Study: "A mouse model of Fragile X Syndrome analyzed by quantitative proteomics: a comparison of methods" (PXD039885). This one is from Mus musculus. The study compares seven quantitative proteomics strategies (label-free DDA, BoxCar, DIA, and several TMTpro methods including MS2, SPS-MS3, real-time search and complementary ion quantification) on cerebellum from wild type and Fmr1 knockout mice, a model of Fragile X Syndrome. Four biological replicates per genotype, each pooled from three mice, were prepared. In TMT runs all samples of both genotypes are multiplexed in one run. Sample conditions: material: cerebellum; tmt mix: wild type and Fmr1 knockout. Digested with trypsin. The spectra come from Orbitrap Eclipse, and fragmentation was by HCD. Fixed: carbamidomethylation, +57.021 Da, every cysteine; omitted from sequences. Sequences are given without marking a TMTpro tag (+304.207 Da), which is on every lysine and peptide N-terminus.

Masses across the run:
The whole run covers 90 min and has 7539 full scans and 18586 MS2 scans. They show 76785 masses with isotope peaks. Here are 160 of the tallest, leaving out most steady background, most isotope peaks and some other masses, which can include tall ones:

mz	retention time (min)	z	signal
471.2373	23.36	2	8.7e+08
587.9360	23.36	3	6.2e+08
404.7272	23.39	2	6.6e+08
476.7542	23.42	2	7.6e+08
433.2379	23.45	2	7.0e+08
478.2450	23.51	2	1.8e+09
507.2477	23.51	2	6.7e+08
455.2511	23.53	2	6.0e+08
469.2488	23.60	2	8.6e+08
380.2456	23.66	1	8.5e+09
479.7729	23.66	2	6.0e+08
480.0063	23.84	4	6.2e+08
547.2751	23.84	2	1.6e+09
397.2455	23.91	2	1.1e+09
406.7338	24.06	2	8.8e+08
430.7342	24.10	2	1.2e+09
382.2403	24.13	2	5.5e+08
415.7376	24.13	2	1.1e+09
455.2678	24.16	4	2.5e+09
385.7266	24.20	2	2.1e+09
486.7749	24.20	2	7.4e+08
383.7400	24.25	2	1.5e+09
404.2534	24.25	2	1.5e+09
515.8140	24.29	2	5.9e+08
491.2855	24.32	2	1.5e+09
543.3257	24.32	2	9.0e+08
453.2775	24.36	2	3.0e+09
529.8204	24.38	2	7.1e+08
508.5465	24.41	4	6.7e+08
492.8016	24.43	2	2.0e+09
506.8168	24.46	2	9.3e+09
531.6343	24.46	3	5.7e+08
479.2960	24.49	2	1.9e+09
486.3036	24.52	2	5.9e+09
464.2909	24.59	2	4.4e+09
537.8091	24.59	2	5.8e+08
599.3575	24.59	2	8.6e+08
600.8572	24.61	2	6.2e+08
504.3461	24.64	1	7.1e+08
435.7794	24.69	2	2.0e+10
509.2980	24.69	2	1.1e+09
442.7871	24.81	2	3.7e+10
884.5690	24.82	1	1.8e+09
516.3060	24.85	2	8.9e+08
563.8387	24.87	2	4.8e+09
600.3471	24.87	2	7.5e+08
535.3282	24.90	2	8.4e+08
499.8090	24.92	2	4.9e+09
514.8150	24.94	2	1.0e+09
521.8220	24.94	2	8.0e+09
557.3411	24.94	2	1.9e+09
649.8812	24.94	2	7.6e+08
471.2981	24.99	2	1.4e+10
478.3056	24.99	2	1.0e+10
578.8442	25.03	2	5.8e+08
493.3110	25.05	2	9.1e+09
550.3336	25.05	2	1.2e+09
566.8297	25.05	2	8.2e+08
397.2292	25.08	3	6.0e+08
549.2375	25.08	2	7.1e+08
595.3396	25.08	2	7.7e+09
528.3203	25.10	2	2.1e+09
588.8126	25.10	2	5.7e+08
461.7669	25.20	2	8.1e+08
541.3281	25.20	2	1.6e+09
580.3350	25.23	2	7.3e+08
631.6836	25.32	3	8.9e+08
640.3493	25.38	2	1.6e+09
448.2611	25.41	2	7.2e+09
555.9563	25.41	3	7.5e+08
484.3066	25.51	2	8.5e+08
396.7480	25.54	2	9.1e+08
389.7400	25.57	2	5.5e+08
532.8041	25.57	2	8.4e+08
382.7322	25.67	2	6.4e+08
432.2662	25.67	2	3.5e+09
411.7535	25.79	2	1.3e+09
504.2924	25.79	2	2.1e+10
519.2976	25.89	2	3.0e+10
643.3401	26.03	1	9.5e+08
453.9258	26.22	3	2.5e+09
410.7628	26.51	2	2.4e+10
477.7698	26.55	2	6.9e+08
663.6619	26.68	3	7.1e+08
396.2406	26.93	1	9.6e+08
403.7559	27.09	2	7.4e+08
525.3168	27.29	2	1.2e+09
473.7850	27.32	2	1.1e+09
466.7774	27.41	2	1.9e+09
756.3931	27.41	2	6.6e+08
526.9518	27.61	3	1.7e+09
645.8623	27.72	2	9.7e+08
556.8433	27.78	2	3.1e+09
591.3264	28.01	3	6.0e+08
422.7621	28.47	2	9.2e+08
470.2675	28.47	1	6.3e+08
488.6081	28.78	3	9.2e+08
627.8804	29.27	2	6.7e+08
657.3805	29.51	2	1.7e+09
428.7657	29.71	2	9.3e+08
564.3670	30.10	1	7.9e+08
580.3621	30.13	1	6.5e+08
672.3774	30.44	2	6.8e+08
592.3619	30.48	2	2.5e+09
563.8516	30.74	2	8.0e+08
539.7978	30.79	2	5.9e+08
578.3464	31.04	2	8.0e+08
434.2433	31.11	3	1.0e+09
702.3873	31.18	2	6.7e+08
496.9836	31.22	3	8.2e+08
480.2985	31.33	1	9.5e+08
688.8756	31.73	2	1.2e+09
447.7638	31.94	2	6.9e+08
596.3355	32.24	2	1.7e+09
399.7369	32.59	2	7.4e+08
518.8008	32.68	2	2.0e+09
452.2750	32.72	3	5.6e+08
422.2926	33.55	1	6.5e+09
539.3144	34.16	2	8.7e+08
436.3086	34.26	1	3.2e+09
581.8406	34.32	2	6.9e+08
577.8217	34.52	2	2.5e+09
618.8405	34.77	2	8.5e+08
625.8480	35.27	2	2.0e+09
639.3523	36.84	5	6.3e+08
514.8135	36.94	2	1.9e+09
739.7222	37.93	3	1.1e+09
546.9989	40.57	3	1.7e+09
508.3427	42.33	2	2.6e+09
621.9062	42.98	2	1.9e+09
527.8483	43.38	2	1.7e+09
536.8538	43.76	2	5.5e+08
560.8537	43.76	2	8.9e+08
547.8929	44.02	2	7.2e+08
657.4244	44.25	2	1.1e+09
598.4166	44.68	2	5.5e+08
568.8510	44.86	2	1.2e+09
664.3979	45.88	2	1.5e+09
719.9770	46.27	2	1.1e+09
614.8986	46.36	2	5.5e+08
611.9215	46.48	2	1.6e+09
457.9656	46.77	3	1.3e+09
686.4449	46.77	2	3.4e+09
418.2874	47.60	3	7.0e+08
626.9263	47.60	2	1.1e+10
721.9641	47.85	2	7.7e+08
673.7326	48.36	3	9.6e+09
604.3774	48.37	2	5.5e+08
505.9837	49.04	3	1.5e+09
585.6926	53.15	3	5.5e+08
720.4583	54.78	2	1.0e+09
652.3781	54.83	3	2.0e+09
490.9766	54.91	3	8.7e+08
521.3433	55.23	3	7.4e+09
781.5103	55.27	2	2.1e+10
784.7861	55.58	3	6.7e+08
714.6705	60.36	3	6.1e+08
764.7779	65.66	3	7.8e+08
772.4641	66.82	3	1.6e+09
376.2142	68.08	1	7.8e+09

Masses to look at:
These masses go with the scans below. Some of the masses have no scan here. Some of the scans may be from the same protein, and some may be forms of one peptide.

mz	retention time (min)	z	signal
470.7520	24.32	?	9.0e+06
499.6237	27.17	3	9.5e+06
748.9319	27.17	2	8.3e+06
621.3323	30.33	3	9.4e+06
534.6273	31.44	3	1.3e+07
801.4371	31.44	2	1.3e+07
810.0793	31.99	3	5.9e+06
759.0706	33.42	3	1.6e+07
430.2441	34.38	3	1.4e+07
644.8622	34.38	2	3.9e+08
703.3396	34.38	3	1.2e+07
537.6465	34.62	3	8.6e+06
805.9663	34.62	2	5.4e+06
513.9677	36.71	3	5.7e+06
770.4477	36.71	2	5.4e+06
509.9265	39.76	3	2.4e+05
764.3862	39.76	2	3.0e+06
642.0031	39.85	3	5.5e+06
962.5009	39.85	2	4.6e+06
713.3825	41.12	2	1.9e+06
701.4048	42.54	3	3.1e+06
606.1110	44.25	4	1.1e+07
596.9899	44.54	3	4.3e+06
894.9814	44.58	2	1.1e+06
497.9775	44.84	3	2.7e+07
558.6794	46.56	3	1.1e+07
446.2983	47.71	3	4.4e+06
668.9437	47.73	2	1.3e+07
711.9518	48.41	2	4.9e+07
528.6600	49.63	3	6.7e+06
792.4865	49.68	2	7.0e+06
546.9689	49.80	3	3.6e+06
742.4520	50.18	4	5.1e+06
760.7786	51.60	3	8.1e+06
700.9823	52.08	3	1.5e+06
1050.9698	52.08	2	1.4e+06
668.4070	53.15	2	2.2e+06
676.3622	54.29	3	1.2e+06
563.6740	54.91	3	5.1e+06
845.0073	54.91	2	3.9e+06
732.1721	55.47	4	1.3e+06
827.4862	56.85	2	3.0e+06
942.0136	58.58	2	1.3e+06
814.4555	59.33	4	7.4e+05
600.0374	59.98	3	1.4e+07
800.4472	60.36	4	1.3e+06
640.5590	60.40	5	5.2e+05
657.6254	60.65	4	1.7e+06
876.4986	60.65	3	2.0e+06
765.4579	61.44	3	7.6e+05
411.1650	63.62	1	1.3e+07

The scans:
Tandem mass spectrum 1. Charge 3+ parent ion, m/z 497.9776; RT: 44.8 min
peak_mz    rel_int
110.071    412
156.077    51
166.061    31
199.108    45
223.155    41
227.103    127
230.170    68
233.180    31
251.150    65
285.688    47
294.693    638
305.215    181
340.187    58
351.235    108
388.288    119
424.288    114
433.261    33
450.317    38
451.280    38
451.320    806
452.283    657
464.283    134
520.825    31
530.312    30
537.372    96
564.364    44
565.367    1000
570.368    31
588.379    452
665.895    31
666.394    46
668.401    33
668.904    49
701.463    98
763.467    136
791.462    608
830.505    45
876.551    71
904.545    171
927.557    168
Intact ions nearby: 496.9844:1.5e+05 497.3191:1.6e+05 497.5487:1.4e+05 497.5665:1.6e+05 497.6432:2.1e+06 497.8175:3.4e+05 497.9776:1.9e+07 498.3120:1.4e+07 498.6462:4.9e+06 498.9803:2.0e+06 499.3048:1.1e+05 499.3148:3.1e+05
Fragment matches: 110.071 is imm H, 199.108 is int(PE-28), 223.155 is int(LH-28), 227.103 is int(PE), 251.150 is int(LH), 294.693 is y2^2, 305.215 is cleaved tag, 340.187 is int(LPE), 351.235 is y3^2, 424.288 is a1, 451.320 is y1, 452.283 is b1, 464.283 is y5^2, 520.825 is y6^2, 537.372 is a2, 565.367 is b2, 570.368 is y2-18, 588.379 is y2, 701.463 is y3, 763.467 is a4, 791.462 is b4, 830.505 is y4, 876.551 is a5, 904.545 is b5, 927.557 is y5
Suggested sequence: FLPELHK
Posterior probability: 99%

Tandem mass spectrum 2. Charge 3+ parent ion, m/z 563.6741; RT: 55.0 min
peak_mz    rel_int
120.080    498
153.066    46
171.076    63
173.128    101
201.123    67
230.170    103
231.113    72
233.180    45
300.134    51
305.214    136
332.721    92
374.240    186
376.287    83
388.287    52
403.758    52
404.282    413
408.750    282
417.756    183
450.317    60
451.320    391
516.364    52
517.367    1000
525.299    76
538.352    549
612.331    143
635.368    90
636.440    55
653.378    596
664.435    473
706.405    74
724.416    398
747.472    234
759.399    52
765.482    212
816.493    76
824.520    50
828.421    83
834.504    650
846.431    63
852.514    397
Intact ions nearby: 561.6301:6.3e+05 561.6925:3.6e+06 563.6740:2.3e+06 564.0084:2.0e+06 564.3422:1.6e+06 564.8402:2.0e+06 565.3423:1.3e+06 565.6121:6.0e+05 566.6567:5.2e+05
Fragment matches: 120.080 is imm F, 173.128 is int(SL-28), 201.123 is int(SL), 305.214 is cleaved tag, 376.287 is a1, 404.282 is b1, 451.320 is y1, 517.367 is b2, 538.352 is y2, 635.368 is y3-18, 636.440 is a3, 653.378 is y3, 664.435 is b3, 706.405 is y4-18, 724.416 is y4, 747.472 is b4-18, 765.482 is b4, 824.520 is a5, 834.504 is b5-18, 852.514 is b5
Suggested sequence: VLFTSLADSK
Posterior probability: 99%

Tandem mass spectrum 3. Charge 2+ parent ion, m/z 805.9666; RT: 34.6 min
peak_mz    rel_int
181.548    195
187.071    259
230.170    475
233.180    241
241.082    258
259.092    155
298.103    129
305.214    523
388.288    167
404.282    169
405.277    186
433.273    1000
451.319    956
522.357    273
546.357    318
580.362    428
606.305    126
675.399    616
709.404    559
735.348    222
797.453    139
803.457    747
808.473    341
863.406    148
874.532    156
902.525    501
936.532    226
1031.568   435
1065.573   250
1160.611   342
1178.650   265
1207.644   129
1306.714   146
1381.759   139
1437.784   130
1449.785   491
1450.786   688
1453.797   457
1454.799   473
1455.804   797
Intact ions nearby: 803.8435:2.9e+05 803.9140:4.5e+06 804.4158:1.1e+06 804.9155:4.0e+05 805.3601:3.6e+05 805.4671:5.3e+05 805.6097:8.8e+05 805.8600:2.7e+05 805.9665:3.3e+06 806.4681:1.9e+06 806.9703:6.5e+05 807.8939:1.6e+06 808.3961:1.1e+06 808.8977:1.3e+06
Fragment matches: 241.082 is int(EE-18), 259.092 is int(EE), 305.214 is cleaved tag, 405.277 is a1, 433.273 is b1, 451.319 is y1, 546.357 is b2, 580.362 is y2, 675.399 is b3, 709.404 is y3, 797.453 is precursor-17^2, 803.457 is b4, 808.473 is y4, 874.532 is a5, 902.525 is b5, 936.532 is y5, 1031.568 is b6, 1065.573 is y6, 1160.611 is b7, 1178.650 is y7
Suggested sequence: QLEQVEEK
Posterior probability: 90%
Next best: VAQEGLEEK, probability 5%
More than one sequence is compatible with the scan.

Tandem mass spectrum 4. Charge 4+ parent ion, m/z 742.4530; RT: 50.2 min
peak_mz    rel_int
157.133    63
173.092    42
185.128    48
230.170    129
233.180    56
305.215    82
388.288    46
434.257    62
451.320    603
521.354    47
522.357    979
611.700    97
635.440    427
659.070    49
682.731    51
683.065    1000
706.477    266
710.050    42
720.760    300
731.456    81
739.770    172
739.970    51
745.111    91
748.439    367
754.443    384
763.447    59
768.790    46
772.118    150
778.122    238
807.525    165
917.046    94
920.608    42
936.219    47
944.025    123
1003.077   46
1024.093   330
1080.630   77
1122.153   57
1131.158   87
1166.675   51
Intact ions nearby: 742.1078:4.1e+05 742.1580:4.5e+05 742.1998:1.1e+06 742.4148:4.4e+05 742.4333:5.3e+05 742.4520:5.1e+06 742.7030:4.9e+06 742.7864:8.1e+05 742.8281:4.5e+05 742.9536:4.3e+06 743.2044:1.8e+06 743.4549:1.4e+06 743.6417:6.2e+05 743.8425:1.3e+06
Fragment matches: 157.133 is int(AL-28), 173.092 is int(TA), 185.128 is int(AL), 305.215 is cleaved tag, 434.257 is b1, 451.320 is y1, 522.357 is y2, 611.700 is b11^3, 635.440 is y3, 683.065 is b13^3, 706.477 is y4, 720.760 is b14^3, 731.456 is b7-17^2, 739.970 is b7^2, 754.443 is b15^3, 778.122 is b16^3, 807.525 is y5, 917.046 is b11^2, 920.608 is y6, 1024.093 is b13^2, 1080.630 is b14^2, 1122.153 is b15-18^2, 1131.158 is b15^2, 1166.675 is b16^2
Suggested sequence: EVFRPLKPAGEVDLTALAK
Posterior probability: 99%

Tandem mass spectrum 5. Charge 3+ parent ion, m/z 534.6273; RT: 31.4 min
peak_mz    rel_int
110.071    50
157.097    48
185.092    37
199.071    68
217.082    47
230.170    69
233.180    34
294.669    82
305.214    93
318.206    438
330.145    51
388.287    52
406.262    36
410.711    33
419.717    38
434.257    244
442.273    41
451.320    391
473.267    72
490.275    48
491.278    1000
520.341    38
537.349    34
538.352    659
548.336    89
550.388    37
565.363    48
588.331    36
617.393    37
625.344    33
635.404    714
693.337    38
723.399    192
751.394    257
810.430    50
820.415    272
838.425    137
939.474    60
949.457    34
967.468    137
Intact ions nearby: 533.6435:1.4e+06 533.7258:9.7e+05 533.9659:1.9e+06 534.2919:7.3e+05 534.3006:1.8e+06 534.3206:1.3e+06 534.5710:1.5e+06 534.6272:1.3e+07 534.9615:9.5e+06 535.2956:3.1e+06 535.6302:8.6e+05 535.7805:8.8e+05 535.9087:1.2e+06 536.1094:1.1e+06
Fragment matches: 157.097 is int(PS-28), 185.092 is int(PS), 199.071 is int(SE-18), 217.082 is int(SE), 305.214 is cleaved tag, 318.206 is y3^2, 406.262 is a1, 434.257 is b1, 451.320 is y1, 473.267 is b2-18, 491.278 is b2, 520.341 is y2-18, 538.352 is y2, 588.331 is b3, 617.393 is y3-18, 635.404 is y3, 723.399 is a4, 751.394 is b4, 810.430 is a5, 820.415 is b5-18, 838.425 is b5, 939.474 is a6, 949.457 is b6-18, 967.468 is b6
Suggested sequence: EGPYSEPSK
Posterior probability: 99%

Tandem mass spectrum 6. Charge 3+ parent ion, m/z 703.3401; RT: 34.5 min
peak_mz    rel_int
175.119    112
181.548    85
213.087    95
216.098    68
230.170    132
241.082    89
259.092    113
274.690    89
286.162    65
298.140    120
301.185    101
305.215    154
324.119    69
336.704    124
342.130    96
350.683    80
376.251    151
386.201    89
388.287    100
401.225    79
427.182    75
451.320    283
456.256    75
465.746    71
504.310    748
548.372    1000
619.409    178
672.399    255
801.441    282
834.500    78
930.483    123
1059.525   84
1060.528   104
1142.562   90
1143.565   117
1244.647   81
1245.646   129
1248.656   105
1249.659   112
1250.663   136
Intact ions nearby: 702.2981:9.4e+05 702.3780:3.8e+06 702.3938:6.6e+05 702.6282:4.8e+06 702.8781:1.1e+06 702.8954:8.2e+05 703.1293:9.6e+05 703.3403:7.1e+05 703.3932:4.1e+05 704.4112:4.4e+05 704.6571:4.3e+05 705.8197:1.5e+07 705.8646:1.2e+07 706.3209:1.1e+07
Fragment matches: 175.119 is y1, 286.162 is b2^2, 305.215 is cleaved tag, 350.683 is b3^2, 386.201 is b4^2, 1142.562 is b7, 1143.565 is b7 iso1
Suggested sequence: EHEALEEATQSM[+15.9949]WAR
Posterior probability: 90%

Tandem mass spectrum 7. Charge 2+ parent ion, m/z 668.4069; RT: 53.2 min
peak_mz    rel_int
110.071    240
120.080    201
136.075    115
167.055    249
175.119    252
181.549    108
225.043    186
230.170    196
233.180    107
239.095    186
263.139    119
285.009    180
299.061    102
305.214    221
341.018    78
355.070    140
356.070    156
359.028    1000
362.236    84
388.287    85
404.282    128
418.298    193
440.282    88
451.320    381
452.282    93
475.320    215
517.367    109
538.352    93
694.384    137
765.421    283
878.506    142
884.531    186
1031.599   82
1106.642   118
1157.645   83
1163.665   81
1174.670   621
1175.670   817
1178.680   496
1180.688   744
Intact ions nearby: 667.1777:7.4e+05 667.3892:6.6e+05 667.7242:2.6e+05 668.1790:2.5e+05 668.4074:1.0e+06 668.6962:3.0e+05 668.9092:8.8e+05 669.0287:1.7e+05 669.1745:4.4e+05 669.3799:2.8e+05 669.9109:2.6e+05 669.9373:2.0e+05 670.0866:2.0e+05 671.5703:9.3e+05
Fragment matches: none
Suggested sequence: unknown

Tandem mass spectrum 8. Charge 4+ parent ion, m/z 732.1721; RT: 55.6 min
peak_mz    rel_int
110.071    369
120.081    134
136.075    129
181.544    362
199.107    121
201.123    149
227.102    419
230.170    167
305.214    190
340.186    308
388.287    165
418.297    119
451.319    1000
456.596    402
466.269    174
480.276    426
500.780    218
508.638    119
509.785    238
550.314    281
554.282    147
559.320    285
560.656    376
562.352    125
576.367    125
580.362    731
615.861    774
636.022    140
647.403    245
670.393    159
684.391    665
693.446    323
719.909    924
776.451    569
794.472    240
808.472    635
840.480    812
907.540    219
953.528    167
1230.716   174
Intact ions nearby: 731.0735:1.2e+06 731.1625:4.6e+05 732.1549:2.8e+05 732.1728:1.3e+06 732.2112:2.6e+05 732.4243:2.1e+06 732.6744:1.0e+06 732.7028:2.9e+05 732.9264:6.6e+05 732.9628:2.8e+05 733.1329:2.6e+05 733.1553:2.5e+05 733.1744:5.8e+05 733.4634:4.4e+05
Fragment matches: 110.071 is imm H, 120.081 is imm F, 199.107 is int(PE-28), 227.102 is int(PE), 305.214 is cleaved tag, 340.186 is int(PEL), 451.319 is y1, 456.596 is b10^3, 466.269 is b6^2, 480.276 is b11^3, 500.780 is b7-18^2, 509.785 is b7^2, 550.314 is b8-18^2, 554.282 is int(PELVD), 559.320 is b8^2, 560.656 is b13^3, 562.352 is y2-18, 576.367 is b3, 580.362 is y2, 615.861 is b9^2, 636.022 is b15^3, 647.403 is b4, 684.391 is b10^2, 693.446 is y3, 719.909 is b11^2, 776.451 is b12^2, 794.472 is b5, 808.472 is y4, 840.480 is b13^2, 907.540 is y5, 953.528 is b15^2, 1230.716 is b9
Suggested sequence: TGLAFHSVIHAIQPELVDLEK
Posterior probability: 99%

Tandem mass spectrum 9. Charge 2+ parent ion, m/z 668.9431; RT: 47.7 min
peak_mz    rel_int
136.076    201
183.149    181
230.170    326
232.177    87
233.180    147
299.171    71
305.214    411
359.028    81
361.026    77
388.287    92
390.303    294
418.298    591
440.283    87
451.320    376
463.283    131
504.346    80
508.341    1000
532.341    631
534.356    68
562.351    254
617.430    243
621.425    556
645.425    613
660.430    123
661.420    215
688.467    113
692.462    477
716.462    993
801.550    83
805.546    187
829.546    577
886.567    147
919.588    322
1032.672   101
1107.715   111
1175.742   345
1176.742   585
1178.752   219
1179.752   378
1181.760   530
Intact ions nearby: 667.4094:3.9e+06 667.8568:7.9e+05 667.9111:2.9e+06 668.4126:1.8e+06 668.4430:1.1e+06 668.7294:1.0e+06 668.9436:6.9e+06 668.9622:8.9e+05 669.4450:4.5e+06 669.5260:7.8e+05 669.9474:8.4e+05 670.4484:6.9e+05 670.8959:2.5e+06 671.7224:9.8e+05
Fragment matches: 299.171 is int(NLA), 305.214 is cleaved tag, 390.303 is a1, 418.298 is b1, 451.320 is y1, 504.346 is a2, 508.341 is y2, 532.341 is b2, 617.430 is a3, 621.425 is y3, 645.425 is b3, 660.430 is precursor-17^2, 688.467 is a4, 692.462 is y4, 716.462 is b4, 801.550 is a5, 805.546 is y5, 829.546 is b5, 886.567 is b6, 919.588 is y6
Suggested sequence: LNLAIGK
Posterior probability: 99%

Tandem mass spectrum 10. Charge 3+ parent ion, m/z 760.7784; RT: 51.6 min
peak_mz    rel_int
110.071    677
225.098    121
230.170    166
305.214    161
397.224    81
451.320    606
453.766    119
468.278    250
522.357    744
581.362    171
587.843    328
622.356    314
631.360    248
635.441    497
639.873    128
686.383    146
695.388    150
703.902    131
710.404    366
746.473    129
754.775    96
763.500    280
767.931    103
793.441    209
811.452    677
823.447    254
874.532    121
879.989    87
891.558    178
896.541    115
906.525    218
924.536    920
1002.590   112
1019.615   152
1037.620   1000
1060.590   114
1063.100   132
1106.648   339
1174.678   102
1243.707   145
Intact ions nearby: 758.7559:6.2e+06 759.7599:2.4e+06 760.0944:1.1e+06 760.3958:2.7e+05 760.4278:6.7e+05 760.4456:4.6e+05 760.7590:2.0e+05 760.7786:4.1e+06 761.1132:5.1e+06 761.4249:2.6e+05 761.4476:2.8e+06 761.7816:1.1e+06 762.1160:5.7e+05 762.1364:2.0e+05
Fragment matches: 110.071 is imm H, 225.098 is int(HS), 305.214 is cleaved tag, 451.320 is y1, 468.278 is b1, 522.357 is y2, 581.362 is b2, 587.843 is b7^2, 622.356 is y8^2, 631.360 is b8^2, 635.441 is y3, 686.383 is b9-18^2, 695.388 is b9^2, 710.404 is b3, 746.473 is y4-17, 754.775 is precursor-18^3, 763.500 is y4, 793.441 is b4-18, 811.452 is b4, 823.447 is b11^2, 874.532 is y5-17, 879.989 is b12^2, 891.558 is y5, 896.541 is a5, 906.525 is b5-18, 924.536 is b5, 1002.590 is y6-17, 1019.615 is y6, 1037.620 is b6, 1106.648 is y7, 1174.678 is b7, 1243.707 is y8
Suggested sequence: YLETLLHSQQQLAK
Posterior probability: 99%

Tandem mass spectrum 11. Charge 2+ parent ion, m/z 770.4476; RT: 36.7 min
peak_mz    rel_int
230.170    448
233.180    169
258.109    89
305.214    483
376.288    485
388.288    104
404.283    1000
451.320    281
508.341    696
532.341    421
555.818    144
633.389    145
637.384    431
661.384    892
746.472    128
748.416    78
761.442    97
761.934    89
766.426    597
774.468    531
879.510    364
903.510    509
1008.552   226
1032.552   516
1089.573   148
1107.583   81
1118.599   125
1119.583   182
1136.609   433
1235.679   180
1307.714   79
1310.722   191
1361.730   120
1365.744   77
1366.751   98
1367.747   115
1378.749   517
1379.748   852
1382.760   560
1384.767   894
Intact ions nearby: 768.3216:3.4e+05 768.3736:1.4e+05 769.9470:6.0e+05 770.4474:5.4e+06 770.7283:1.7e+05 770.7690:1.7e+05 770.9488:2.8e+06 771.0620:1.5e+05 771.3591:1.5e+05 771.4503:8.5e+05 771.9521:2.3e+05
Fragment matches: 258.109 is int(QE), 305.214 is cleaved tag, 376.288 is a1, 404.283 is b1, 451.320 is y1, 508.341 is y2, 532.341 is b2, 633.389 is a3, 637.384 is y3, 661.384 is b3, 746.472 is a4, 748.416 is y4-18, 761.442 is precursor-18^2, 761.934 is precursor-17^2, 766.426 is y4, 774.468 is b4, 879.510 is y5, 903.510 is b5, 1008.552 is y6, 1032.552 is b6, 1089.573 is b7, 1118.599 is y7-18, 1119.583 is y7-17, 1136.609 is y7
Suggested sequence: VQEIEEGK
Posterior probability: 99%

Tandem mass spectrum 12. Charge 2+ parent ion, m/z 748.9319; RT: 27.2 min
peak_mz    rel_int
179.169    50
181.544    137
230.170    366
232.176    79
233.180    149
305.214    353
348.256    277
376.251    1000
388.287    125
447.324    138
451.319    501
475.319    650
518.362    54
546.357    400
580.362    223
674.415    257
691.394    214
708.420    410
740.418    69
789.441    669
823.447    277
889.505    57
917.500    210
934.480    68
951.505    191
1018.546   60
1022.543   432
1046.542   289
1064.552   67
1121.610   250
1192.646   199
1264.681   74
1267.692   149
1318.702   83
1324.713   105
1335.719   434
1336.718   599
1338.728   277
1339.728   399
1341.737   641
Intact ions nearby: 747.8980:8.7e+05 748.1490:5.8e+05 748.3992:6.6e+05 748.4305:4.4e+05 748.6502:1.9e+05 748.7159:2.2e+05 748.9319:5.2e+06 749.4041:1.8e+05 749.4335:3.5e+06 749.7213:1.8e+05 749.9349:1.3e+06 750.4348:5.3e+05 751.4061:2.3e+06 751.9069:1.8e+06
Fragment matches: 305.214 is cleaved tag, 348.256 is a1, 376.251 is b1, 447.324 is a2, 451.319 is y1, 475.319 is b2, 518.362 is a3, 546.357 is b3, 580.362 is y2, 674.415 is b4, 691.394 is y3-17, 708.420 is y3, 740.418 is precursor-17^2, 789.441 is b5, 823.447 is y4, 889.505 is a6, 917.500 is b6, 934.480 is y5-17, 951.505 is y5, 1018.546 is a7, 1022.543 is y6, 1046.542 is b7, 1121.610 is y7
Suggested sequence: AVAQDQEK
Posterior probability: 99%

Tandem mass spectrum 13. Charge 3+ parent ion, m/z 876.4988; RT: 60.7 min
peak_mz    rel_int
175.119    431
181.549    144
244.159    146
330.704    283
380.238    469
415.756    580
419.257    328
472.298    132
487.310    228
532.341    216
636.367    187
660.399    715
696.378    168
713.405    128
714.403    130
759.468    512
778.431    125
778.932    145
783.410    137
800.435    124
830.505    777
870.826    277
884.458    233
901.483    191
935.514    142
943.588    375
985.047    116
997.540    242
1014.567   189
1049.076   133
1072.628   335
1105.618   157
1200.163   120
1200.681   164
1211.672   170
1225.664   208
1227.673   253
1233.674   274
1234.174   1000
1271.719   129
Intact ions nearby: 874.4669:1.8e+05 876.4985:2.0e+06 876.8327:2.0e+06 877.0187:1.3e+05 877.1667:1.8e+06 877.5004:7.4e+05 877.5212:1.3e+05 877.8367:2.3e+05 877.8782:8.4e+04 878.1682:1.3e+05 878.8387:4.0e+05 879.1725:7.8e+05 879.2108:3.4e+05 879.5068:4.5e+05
Fragment matches: 175.119 is y1, 244.159 is y4^2, 419.257 is b1, 487.310 is y4, 532.341 is b2, 660.399 is b3, 696.378 is y6-17, 713.405 is y6, 714.403 is y13^2, 759.468 is b4, 778.431 is y14^2, 778.932 is y14^2 iso1, 783.410 is y7-17, 800.435 is y7, 830.505 is b5, 870.826 is precursor-17^3, 884.458 is y8-17, 901.483 is y8, 943.588 is b6, 997.540 is y9-17, 1014.567 is y9, 1072.628 is b7, 1200.681 is b8, 1211.672 is y11-17, 1271.719 is b9
Suggested sequence: NLQVALEQAQTILTSPEVGRR
Posterior probability: 99%

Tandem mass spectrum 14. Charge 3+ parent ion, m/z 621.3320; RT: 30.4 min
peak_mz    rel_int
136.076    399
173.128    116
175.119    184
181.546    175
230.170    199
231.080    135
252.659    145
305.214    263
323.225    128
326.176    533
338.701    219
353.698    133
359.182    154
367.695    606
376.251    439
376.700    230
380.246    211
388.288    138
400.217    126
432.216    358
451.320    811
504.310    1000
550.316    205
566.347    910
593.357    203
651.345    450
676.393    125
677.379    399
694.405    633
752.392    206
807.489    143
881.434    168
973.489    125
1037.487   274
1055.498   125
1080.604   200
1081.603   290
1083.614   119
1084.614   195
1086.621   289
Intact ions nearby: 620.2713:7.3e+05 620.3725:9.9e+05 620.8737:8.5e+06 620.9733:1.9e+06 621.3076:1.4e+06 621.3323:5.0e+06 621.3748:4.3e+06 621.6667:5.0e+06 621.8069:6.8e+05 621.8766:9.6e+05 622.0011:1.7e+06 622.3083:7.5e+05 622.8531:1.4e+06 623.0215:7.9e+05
Fragment matches: 305.214 is cleaved tag, 338.701 is y3-18^2, 376.251 is b1, 451.320 is y1, 504.310 is b2, 566.347 is y2, 651.345 is b3, 676.393 is y3-18, 677.379 is y3-17, 694.405 is y3, 752.392 is b4, 807.489 is y4, 881.434 is b5, 1037.487 is b7-18, 1055.498 is b7
Suggested sequence: AQM[+15.9949]TESSLQDK
Posterior probability: 99%

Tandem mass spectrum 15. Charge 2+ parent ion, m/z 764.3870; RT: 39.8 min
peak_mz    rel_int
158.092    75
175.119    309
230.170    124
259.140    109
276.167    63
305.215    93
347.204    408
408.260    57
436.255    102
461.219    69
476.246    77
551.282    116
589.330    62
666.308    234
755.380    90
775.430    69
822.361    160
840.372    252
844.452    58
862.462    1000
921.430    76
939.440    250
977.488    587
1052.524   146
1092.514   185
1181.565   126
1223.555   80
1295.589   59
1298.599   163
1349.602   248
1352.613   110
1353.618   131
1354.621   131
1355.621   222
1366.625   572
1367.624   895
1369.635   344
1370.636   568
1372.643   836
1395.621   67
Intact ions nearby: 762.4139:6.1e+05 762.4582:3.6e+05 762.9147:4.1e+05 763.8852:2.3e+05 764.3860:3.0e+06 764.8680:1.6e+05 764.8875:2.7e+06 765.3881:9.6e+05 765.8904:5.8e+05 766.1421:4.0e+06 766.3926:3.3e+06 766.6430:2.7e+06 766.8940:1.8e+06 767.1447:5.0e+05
Fragment matches: 158.092 is y1-17, 175.119 is y1, 259.140 is y2-17, 276.167 is y2, 305.215 is cleaved tag, 347.204 is y3, 408.260 is a1, 436.255 is b1, 476.246 is y4, 551.282 is b2, 589.330 is y5, 666.308 is b3, 755.380 is precursor-18^2, 775.430 is y7, 822.361 is b5-18, 840.372 is b5, 844.452 is y8-18, 862.462 is y8, 921.430 is b6-18, 939.440 is b6, 977.488 is y9, 1052.524 is b7, 1092.514 is y10, 1181.565 is b8
Suggested sequence: MDDSSVLEATR
Posterior probability: 99%

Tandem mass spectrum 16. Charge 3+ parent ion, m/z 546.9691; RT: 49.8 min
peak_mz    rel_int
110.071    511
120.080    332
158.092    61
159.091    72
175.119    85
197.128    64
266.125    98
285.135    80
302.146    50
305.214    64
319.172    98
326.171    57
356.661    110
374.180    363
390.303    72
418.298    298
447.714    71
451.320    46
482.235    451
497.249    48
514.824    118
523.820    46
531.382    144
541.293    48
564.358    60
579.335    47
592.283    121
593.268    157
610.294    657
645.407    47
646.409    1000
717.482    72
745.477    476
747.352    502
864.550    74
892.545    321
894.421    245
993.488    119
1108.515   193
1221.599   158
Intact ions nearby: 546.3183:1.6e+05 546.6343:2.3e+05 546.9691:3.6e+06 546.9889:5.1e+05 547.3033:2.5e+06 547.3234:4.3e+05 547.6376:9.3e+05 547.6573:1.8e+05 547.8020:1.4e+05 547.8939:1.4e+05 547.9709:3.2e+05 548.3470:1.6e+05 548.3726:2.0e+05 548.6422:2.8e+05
Fragment matches: 110.071 is imm H, 120.080 is imm F, 158.092 is y1-17, 175.119 is y1, 266.125 is int(HQ), 285.135 is int(FH), 302.146 is y3-17, 305.214 is cleaved tag, 319.172 is y3, 374.180 is y6^2, 390.303 is a1, 418.298 is b1, 447.714 is y7^2, 482.235 is y4, 497.249 is y8^2, 531.382 is b2, 541.293 is precursor-17^3, 579.335 is b7^2, 592.283 is y5-18, 593.268 is y5-17, 610.294 is y5, 646.409 is b3, 717.482 is a4, 745.477 is b4, 747.352 is y6, 864.550 is a5, 892.545 is b5, 894.421 is y7, 993.488 is y8, 1108.515 is y9, 1221.599 is y10
Suggested sequence: LIDVFHQYSGR
Posterior probability: 99%

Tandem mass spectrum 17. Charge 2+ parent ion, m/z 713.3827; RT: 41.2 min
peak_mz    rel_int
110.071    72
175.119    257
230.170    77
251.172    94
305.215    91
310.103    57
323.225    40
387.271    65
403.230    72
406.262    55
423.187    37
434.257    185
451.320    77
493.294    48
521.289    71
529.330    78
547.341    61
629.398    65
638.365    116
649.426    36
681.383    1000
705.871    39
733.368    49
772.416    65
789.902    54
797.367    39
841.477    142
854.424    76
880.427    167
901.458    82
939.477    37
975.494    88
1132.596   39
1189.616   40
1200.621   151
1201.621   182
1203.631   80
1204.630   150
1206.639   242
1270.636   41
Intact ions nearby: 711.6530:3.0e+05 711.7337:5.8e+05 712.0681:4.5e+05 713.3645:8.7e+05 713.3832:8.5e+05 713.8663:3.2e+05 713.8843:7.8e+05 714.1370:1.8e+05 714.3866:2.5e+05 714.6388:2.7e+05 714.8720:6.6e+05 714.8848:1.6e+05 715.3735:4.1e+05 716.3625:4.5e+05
Fragment matches: 175.119 is y1, 305.215 is cleaved tag, 387.271 is y3, 406.262 is b1, 493.294 is a2, 521.289 is b2, 629.398 is y5, 681.383 is precursor-64^2, 733.368 is b4-64, 797.367 is b4, 841.477 is y7-64, 975.494 is b6-64
Suggested sequence: TDM[+15.9949]ELEVLR
Posterior probability: 90%

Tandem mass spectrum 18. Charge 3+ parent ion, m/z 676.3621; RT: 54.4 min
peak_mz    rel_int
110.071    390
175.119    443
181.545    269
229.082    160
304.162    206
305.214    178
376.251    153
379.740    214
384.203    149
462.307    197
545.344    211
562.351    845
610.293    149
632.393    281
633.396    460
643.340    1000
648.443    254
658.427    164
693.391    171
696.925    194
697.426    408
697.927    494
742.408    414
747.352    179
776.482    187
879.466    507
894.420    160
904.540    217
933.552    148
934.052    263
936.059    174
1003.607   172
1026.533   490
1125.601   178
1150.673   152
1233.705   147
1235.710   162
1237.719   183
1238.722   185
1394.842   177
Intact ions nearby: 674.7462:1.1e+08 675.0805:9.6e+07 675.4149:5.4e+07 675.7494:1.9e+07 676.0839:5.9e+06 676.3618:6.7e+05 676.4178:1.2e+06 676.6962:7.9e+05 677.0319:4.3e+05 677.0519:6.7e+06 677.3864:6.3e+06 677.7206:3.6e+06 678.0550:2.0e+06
Compared with scan 16, this peptide measures about 388.18 Da heavier. Shared peaks include scan 16's y1, y5, y6 and y7.
Fragment matches: 110.071 is imm H, 175.119 is y1, 305.214 is cleaved tag, 376.251 is b1, 610.293 is y5, 693.391 is b4, 747.352 is y6, 894.420 is y7
Suggested sequence: AM[+15.9949]VALIDVFHQYSGR
Posterior probability: 90%
Further peaks fit a co-eluting peptide: ASVITQVFHVPLEER (3+, m/z 677.05): 304.162 is y2, 562.351 is b3, 643.340 is y5, 742.408 is y6, 776.482 is b5, 879.466 is y7, 904.540 is b6, 1003.607 is b7, 1026.533 is y8, 1125.601 is y9, 1150.673 is b8

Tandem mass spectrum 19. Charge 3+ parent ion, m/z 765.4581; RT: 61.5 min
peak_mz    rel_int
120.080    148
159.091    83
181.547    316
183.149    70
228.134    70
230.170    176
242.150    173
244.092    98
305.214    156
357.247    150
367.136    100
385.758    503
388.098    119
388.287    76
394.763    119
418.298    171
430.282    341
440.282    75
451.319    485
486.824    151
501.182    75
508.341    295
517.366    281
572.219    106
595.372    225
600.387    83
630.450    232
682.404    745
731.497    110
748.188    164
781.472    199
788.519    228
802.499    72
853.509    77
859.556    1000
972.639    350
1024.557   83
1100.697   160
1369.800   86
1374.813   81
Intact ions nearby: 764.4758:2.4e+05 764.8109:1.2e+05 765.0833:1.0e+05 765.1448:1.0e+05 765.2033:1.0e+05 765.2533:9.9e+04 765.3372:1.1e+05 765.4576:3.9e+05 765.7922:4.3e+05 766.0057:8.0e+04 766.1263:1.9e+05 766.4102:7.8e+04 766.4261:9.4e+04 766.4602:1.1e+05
Fragment matches: 228.134 is int(QV), 242.150 is int(IQ), 244.092 is int(DQ), 305.214 is cleaved tag, 418.298 is b1, 451.319 is y1, 508.341 is y2, 517.366 is b2, 595.372 is y3, 630.450 is b3, 682.404 is y4, 731.497 is b4, 781.472 is y5, 788.519 is b5, 859.556 is b6, 972.639 is b7, 1024.557 is y7, 1100.697 is b8
Suggested sequence: LVLTGAIQVADQVSSGK
Posterior probability: 99%

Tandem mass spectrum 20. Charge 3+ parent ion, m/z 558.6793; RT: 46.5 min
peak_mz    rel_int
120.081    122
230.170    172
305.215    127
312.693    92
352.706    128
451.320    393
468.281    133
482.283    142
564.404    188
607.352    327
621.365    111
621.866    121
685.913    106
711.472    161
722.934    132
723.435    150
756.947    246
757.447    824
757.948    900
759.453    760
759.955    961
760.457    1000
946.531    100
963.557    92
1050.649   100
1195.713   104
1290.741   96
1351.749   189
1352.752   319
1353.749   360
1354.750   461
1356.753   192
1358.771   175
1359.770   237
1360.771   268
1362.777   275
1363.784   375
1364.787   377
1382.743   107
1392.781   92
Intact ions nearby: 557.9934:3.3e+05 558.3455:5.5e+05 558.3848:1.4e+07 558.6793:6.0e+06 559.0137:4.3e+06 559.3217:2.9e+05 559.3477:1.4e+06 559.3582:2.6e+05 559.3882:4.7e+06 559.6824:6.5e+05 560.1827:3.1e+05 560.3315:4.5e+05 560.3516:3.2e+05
Fragment matches: 120.081 is imm F, 305.215 is cleaved tag, 312.693 is b2^2, 352.706 is b3-17^2, 451.320 is y1, 468.281 is b1, 482.283 is b5^2, 564.404 is y2, 607.352 is b2-17, 711.472 is y3, 946.531 is b5-17, 963.557 is b5, 1050.649 is y6
Suggested sequence: YRPLEFLK
Posterior probability: 99%

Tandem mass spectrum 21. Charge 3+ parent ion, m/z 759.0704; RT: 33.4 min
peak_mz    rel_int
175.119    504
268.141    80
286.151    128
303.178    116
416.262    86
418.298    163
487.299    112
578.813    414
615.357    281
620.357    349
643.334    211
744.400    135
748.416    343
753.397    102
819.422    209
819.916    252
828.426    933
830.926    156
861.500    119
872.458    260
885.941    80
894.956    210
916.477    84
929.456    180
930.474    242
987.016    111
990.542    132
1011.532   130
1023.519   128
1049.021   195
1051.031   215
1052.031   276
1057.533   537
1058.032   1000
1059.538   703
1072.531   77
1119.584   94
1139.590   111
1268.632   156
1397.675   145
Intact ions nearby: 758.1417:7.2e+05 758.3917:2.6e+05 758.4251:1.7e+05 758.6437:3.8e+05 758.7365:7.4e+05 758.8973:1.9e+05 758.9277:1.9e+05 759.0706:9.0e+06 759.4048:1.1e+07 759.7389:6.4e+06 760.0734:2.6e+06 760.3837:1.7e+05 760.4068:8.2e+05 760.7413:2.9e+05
Fragment matches: 175.119 is y1, 286.151 is y2-17, 303.178 is y2, 416.262 is y3, 418.298 is b1, 487.299 is y4, 578.813 is y9^2, 615.357 is y5, 620.357 is b3, 643.334 is y10^2, 744.400 is y6, 748.416 is b4, 753.397 is precursor-17^3, 819.422 is y13-18^2, 819.916 is y13-17^2, 828.426 is y13^2, 830.926 is b11^2, 861.500 is b5, 872.458 is y7, 885.941 is y14^2, 894.956 is b12^2, 929.456 is y15^2, 930.474 is b13^2, 987.016 is b14^2, 990.542 is b6, 1011.532 is y8-17, 1119.584 is b7, 1139.590 is y9-17, 1268.632 is y10-17, 1397.675 is y11-17
Suggested sequence: LSDQLEEQRQEQALQR
Posterior probability: 99%

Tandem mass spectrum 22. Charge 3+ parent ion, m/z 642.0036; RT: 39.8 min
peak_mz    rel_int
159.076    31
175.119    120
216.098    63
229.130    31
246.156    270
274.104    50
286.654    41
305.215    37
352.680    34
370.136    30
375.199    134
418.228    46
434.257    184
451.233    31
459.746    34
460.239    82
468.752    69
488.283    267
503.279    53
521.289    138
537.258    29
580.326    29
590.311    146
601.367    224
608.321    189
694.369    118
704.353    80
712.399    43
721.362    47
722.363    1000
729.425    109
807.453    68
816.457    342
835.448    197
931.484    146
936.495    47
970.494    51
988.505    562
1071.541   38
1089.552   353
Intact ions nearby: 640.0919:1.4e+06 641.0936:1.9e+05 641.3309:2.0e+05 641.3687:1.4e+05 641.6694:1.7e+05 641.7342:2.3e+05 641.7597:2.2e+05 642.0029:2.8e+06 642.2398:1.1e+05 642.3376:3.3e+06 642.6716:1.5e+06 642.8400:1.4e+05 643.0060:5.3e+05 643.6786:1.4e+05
Fragment matches: 159.076 is int(TG), 175.119 is y1, 216.098 is int(SQ), 229.130 is y2-17, 246.156 is y2, 274.104 is int(TGD), 305.215 is cleaved tag, 375.199 is y3, 434.257 is b1, 488.283 is y4, 503.279 is b2-18, 521.289 is b2, 580.326 is a3, 590.311 is b3-18, 601.367 is y5, 608.321 is b3, 694.369 is a4, 704.353 is b4-18, 712.399 is y6-17, 722.363 is b4, 729.425 is y6, 807.453 is a5, 816.457 is y7, 835.448 is b5, 931.484 is y8, 936.495 is b6, 970.494 is y9-18, 988.505 is y9, 1071.541 is y10-18, 1089.552 is y10
Suggested sequence: ESSNLTGDSQILEAR
Posterior probability: 99%

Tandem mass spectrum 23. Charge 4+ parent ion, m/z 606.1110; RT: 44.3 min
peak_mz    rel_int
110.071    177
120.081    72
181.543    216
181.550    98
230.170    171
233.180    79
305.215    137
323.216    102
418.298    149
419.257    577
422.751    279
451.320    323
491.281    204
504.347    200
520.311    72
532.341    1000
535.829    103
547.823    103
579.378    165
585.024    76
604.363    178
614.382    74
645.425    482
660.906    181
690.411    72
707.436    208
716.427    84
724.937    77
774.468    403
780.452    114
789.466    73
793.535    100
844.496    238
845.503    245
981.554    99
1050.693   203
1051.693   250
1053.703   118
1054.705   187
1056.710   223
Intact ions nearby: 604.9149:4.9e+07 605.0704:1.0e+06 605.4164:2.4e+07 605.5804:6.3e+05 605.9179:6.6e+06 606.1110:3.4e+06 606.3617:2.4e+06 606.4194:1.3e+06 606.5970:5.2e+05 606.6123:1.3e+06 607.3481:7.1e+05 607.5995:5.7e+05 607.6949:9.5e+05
Fragment matches: 110.071 is imm H, 305.215 is cleaved tag, 419.257 is b1, 422.751 is y4^2, 451.320 is y1, 491.281 is y5^2, 504.347 is a2, 532.341 is b2, 547.823 is y6^2, 579.378 is y2, 604.363 is y7^2, 645.425 is b3, 660.906 is y8^2, 690.411 is y3-17, 707.436 is y3, 716.427 is y9-17^2, 724.937 is y9^2, 774.468 is b4, 789.466 is b11^2, 844.496 is y4, 845.503 is b5, 981.554 is y5
Suggested sequence: NLLEAQQLLLHHQQK
Posterior probability: 99%

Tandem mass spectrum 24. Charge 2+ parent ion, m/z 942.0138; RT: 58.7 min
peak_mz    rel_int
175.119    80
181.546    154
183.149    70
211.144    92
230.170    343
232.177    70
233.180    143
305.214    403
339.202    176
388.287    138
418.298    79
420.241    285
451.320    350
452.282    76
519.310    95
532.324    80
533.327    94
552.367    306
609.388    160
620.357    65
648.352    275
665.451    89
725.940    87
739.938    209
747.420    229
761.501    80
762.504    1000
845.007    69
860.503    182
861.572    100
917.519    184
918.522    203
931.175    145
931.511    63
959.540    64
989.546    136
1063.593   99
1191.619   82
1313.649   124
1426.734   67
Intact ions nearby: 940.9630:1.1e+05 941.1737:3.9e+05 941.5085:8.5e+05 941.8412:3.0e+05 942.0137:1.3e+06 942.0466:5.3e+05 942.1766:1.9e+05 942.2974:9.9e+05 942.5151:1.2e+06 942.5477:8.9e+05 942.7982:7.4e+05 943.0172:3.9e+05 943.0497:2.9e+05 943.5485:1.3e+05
Fragment matches: 305.214 is cleaved tag, 451.320 is y1, 452.282 is b1, 609.388 is y3
Suggested sequence: FSEFSSWVSAK
Posterior probability: 90%

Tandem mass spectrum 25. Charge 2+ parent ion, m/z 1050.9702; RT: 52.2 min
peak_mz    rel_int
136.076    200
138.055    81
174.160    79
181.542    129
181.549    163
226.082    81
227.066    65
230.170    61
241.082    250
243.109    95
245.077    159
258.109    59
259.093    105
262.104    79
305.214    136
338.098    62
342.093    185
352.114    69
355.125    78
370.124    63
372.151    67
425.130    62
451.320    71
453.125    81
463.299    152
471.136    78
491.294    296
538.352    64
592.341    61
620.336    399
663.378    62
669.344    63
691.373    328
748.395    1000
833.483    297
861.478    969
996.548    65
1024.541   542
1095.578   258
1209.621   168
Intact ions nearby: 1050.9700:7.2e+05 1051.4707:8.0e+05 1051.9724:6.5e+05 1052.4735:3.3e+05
Fragment matches: 136.076 is imm Y, 241.082 is int(EE-18), 243.109 is int(NQ), 245.077 is y2-17, 258.109 is int(QE), 259.093 is int(EE), 262.104 is y2, 305.214 is cleaved tag, 372.151 is int(NQE), 463.299 is a1, 491.294 is b1, 592.341 is a2, 620.336 is b2, 663.378 is a3, 691.373 is b3, 748.395 is b4, 833.483 is a5, 861.478 is b5, 996.548 is a6, 1024.541 is b6, 1095.578 is b7, 1209.621 is b8
Suggested sequence: WEAGIYANQEEEDNE
Posterior probability: 99%

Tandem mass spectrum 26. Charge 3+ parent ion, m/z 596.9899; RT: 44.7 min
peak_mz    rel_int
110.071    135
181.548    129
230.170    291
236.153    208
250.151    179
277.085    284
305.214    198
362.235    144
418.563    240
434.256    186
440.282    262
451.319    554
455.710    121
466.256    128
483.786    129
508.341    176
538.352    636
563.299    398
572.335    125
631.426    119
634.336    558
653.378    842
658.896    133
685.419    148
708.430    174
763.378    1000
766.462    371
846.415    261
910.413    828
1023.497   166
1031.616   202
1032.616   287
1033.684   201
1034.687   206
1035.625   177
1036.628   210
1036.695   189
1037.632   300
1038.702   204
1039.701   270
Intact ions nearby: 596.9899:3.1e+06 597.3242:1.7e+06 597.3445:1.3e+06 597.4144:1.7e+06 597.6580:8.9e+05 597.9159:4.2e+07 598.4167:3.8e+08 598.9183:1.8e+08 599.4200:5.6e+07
Fragment matches: 277.085 is int(EM[+15.9949]), 305.214 is cleaved tag, 434.256 is b1, 451.319 is y1, 538.352 is y2, 563.299 is b2, 634.336 is b3, 653.378 is y3, 763.378 is b4, 766.462 is y4, 846.415 is b5-64, 910.413 is b5, 1023.497 is b6
Suggested sequence: EEAEM[+15.9949]ILDSK
Posterior probability: 99%

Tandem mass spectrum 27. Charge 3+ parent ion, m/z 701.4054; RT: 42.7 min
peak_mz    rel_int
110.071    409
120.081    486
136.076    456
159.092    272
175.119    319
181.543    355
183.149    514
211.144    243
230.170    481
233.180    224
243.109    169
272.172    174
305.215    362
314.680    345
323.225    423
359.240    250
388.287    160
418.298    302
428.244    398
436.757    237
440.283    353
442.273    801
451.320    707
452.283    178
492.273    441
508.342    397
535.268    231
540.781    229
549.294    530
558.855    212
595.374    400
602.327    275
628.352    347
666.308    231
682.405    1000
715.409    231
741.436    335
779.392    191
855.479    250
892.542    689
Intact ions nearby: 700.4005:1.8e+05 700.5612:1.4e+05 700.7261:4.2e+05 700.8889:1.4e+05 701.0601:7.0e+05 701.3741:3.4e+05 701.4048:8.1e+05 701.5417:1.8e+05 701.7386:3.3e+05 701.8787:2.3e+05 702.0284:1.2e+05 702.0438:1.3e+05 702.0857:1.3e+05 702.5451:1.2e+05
Fragment matches: 110.071 is imm H, 159.092 is imm W, 183.149 is int(LP-28), 211.144 is int(LP), 243.109 is int(NQ), 305.215 is cleaved tag, 314.680 is b2^2, 428.244 is b4^2, 442.273 is b1, 451.320 is y1, 492.273 is b5^2, 508.342 is y2, 540.781 is b6-17^2, 549.294 is b6^2, 595.374 is y3, 628.352 is b2, 682.405 is y4, 741.436 is b3, 855.479 is b4, 892.542 is y6
Suggested sequence: HWLNQNLPISSGK
Posterior probability: 99%

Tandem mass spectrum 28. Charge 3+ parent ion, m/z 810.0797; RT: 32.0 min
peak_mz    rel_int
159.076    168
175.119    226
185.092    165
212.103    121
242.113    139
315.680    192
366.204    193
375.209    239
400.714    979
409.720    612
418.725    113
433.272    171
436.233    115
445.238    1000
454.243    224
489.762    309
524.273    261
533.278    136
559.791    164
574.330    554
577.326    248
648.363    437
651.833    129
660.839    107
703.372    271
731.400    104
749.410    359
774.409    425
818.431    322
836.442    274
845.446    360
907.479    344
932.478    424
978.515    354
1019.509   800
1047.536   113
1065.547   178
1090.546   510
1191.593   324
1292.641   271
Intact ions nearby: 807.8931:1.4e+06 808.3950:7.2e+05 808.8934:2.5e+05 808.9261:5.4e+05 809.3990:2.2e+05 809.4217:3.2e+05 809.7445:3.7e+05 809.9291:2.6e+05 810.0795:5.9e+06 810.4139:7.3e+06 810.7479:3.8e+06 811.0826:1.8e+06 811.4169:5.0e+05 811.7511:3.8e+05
Fragment matches: 159.076 is int(SA), 175.119 is y1, 433.272 is b1, 574.330 is y5, 577.326 is b3, 648.363 is b4, 703.372 is y6, 731.400 is b5-18, 749.410 is b5, 774.409 is y7, 818.431 is b6-18, 836.442 is b6, 845.446 is y8, 907.479 is b7, 932.478 is y9, 978.515 is b8, 1019.509 is y10, 1047.536 is b9-18, 1065.547 is b9, 1090.546 is y11, 1191.593 is y12, 1292.641 is y13
Suggested sequence: QGSATSAASATTASSAAEGTLQR
Posterior probability: 99%

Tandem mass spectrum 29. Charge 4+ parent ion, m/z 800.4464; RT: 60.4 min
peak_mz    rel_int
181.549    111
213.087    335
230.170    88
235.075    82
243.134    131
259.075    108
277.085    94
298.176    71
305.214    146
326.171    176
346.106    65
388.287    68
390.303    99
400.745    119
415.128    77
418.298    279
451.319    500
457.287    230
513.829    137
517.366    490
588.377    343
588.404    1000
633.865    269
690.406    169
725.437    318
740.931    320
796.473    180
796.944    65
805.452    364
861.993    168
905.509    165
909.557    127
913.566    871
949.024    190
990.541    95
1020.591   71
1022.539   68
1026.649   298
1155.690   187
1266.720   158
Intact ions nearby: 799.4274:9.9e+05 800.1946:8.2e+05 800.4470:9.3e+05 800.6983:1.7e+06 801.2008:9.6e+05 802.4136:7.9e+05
Fragment matches: 213.087 is int(PD), 235.075 is int(M[+15.9949]S), 243.134 is int(LE), 259.075 is int(EM[+15.9949]-18), 277.085 is int(EM[+15.9949]), 305.214 is cleaved tag, 326.171 is int(PDL), 390.303 is a1, 418.298 is b1, 451.319 is y1, 517.366 is b2, 588.377 is y2, 588.404 is b3, 633.865 is y8^2, 690.406 is y9^2, 725.437 is y3, 740.931 is y10^2, 796.473 is y4, 796.944 is y11-17^2, 805.452 is y11^2, 861.993 is y12^2, 905.509 is y13^2, 909.557 is y5, 913.566 is b6, 949.024 is y14^2, 990.541 is y15-64^2, 1020.591 is y6-17, 1022.539 is y15^2, 1026.649 is b7, 1155.690 is b8, 1266.720 is y8
Suggested sequence: LVAPDLLEM[+15.9949]SSLETITQQLAHHK
Posterior probability: 99%

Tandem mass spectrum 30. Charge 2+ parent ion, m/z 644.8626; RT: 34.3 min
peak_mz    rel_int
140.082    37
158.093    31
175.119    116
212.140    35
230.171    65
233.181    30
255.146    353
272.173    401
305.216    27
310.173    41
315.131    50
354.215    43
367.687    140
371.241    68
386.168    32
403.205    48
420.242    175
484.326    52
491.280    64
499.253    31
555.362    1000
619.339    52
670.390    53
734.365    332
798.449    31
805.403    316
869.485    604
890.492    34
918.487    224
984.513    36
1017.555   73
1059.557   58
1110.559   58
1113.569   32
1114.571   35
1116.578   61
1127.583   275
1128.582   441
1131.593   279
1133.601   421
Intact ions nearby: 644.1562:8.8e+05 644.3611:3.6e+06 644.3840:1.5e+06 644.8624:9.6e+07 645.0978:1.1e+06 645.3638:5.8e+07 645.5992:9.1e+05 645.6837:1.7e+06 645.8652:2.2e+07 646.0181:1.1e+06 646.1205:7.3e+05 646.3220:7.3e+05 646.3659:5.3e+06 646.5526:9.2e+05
Fragment matches: 158.093 is y1-17, 175.119 is y1, 255.146 is y2-17, 272.173 is y2, 305.216 is cleaved tag, 315.131 is int(AQD), 354.215 is y3-17, 371.241 is y3, 386.168 is int(AQDA), 420.242 is b1, 484.326 is y4, 491.280 is b2, 555.362 is y5, 619.339 is b3, 670.390 is y6, 734.365 is b4, 798.449 is y7, 805.403 is b5, 869.485 is y8, 890.492 is a6, 918.487 is b6, 1017.555 is b7
Suggested sequence: DAQDALVPR
Posterior probability: 99%

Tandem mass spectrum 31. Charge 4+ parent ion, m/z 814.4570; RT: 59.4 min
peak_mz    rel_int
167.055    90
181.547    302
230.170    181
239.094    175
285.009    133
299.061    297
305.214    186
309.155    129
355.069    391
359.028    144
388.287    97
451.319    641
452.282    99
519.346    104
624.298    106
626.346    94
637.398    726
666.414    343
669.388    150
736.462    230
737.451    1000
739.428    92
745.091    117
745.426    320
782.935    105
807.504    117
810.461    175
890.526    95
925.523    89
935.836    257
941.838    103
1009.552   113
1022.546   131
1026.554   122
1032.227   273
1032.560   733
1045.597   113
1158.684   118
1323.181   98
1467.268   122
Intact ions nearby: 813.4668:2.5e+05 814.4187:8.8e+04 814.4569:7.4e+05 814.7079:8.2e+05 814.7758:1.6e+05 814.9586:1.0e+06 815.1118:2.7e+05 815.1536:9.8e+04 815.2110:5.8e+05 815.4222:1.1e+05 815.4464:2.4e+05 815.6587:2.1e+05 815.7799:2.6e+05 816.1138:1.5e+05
Fragment matches: 305.214 is cleaved tag, 451.319 is y1, 452.282 is b1, 626.346 is b3, 739.428 is b4, 745.091 is y16^3, 810.461 is b5, 890.526 is y5, 1022.546 is b7
Suggested sequence: FSSLAPDLDRLNELGYRLPLNDK
Posterior probability: 90%

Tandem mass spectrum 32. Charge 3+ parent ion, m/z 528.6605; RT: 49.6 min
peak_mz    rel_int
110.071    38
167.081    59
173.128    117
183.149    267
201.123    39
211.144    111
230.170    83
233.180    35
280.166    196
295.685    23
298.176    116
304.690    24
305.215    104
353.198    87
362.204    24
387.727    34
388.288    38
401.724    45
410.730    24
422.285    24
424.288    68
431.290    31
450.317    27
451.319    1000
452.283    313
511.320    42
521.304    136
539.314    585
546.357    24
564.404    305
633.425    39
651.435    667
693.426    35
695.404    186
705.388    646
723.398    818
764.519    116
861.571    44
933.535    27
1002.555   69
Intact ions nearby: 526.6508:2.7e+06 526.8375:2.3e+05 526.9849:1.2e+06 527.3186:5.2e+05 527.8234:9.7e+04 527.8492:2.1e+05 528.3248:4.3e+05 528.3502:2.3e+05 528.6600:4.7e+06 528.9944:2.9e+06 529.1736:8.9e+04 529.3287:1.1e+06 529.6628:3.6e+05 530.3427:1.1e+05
Fragment matches: 173.128 is int(LS-28), 183.149 is int(PL-28), 201.123 is int(LS), 211.144 is int(PL), 280.166 is int(SPL-18), 298.176 is int(SPL), 305.215 is cleaved tag, 422.285 is y5-18^2, 424.288 is a1, 431.290 is y5^2, 451.319 is y1, 452.283 is b1, 511.320 is a2, 521.304 is b2-18, 539.314 is b2, 564.404 is y2, 633.425 is y3-18, 651.435 is y3, 695.404 is a4, 705.388 is b4-18, 723.398 is b4, 764.519 is y4, 861.571 is y5, 933.535 is b6, 1002.555 is b7-18
Suggested sequence: FSPSPLSIK
Posterior probability: 99%

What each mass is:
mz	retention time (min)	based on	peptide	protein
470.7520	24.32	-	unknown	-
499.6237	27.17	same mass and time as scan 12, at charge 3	AVAQDQEK	Syne1
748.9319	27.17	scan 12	AVAQDQEK	Syne1
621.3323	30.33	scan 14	AQM[+15.9949]TESSLQDK	Syne1
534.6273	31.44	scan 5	EGPYSEPSK	Pakap (or a close relative)
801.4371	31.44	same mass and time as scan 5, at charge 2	EGPYSEPSK	Pakap (or a close relative)
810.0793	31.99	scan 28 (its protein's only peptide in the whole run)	QGSATSAASATTASSAAEGTLQR	Dusp15 (rests on one peptide)
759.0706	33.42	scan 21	LSDQLEEQRQEQALQR	Syne1
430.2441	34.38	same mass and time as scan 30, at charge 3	DAQDALVPR	Tceal5 (or a close relative)
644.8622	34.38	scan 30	DAQDALVPR	Tceal5 (or a close relative)
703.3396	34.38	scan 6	EHEALEEATQSM[+15.9949]WAR	Syne1
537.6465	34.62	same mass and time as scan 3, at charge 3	QLEQVEEK	-
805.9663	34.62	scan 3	QLEQVEEK	-
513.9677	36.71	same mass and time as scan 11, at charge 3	VQEIEEGK	Syne1
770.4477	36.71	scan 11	VQEIEEGK	Syne1
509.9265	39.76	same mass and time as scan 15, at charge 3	MDDSSVLEATR	Pakap
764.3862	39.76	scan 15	MDDSSVLEATR	Pakap
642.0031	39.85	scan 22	ESSNLTGDSQILEAR	Syne1
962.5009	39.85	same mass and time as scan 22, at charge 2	ESSNLTGDSQILEAR	Syne1
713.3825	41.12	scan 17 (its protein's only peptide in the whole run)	TDM[+15.9949]ELEVLR	Pepd (rests on one peptide)
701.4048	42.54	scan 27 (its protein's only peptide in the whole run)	HWLNQNLPISSGK	Mpst (rests on one peptide)
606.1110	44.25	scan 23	NLLEAQQLLLHHQQK	Syne1
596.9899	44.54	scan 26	EEAEM[+15.9949]ILDSK	Syne1
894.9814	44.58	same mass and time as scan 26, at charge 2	EEAEM[+15.9949]ILDSK	Syne1
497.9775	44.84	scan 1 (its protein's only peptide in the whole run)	FLPELHK	Slc27a4 (rests on one peptide)
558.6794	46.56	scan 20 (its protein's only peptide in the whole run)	YRPLEFLK	Flywch1 (rests on one peptide)
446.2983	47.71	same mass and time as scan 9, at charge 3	LNLAIGK	Syne1
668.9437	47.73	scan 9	LNLAIGK	Syne1
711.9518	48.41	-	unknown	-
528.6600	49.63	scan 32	FSPSPLSIK	Pdk3
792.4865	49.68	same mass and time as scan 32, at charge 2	FSPSPLSIK	Pdk3
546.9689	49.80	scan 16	LIDVFHQYSGR	S100b
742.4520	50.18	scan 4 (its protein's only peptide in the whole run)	EVFRPLKPAGEVDLTALAK	non-specific serine/threonine protein kinase (Q6ZQ68) (rests on one peptide)
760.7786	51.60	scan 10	YLETLLHSQQQLAK	Snx1
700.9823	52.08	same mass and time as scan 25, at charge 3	WEAGIYANQEEEDNE	Pakap (or a close relative)
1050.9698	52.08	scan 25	WEAGIYANQEEEDNE	Pakap (or a close relative)
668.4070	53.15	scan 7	unknown	-
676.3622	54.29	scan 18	AM[+15.9949]VALIDVFHQYSGR	S100b
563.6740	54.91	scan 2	VLFTSLADSK	Syne1
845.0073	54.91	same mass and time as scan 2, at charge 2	VLFTSLADSK	Syne1
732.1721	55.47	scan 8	TGLAFHSVIHAIQPELVDLEK	Syne1
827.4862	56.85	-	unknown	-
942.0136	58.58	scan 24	FSEFSSWVSAK	Syne1
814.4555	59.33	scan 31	FSSLAPDLDRLNELGYRLPLNDK	Syne1
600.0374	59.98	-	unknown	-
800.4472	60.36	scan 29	LVAPDLLEM[+15.9949]SSLETITQQLAHHK	Syne1
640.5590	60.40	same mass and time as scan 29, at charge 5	LVAPDLLEM[+15.9949]SSLETITQQLAHHK	Syne1
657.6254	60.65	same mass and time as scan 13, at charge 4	NLQVALEQAQTILTSPEVGRR	Syne1
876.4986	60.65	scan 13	NLQVALEQAQTILTSPEVGRR	Syne1
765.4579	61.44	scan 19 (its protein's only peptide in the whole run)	LVLTGAIQVADQVSSGK	Mtm1 (rests on one peptide)
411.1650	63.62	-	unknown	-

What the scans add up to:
- Scans 2, 6, 8, 9, 11, 12, 13, 14, 21, 22, 23, 24, 26, 29 and 31: 15 peptides of Nesprin-1 (Syne1, Q6ZWR6). These scans cover residues 209-229, 337-347, 1133-1143, 1257-1281, 2429-2443, 2623-2637, 2679-2685, 3943-3965, 5195-5202, 5415-5422, 5641-5661, 6081-6096, 6498-6507 and 7406-7428 of its 8799 residues.
- Scans 5, 15 and 25: 3 peptides of Isoform 2 of PALM2-AKAP2 fusion protein (Pakap, O54931-2). These scans cover residues 436-444, 844-854 and 866-880 of its 880 residues. 2 of the peptides could also come from a close relative.
- Scans 16 and 18: 2 peptides of Protein S100-B (S100b, P50114). These scans cover residues 7-21 of its 92 residues.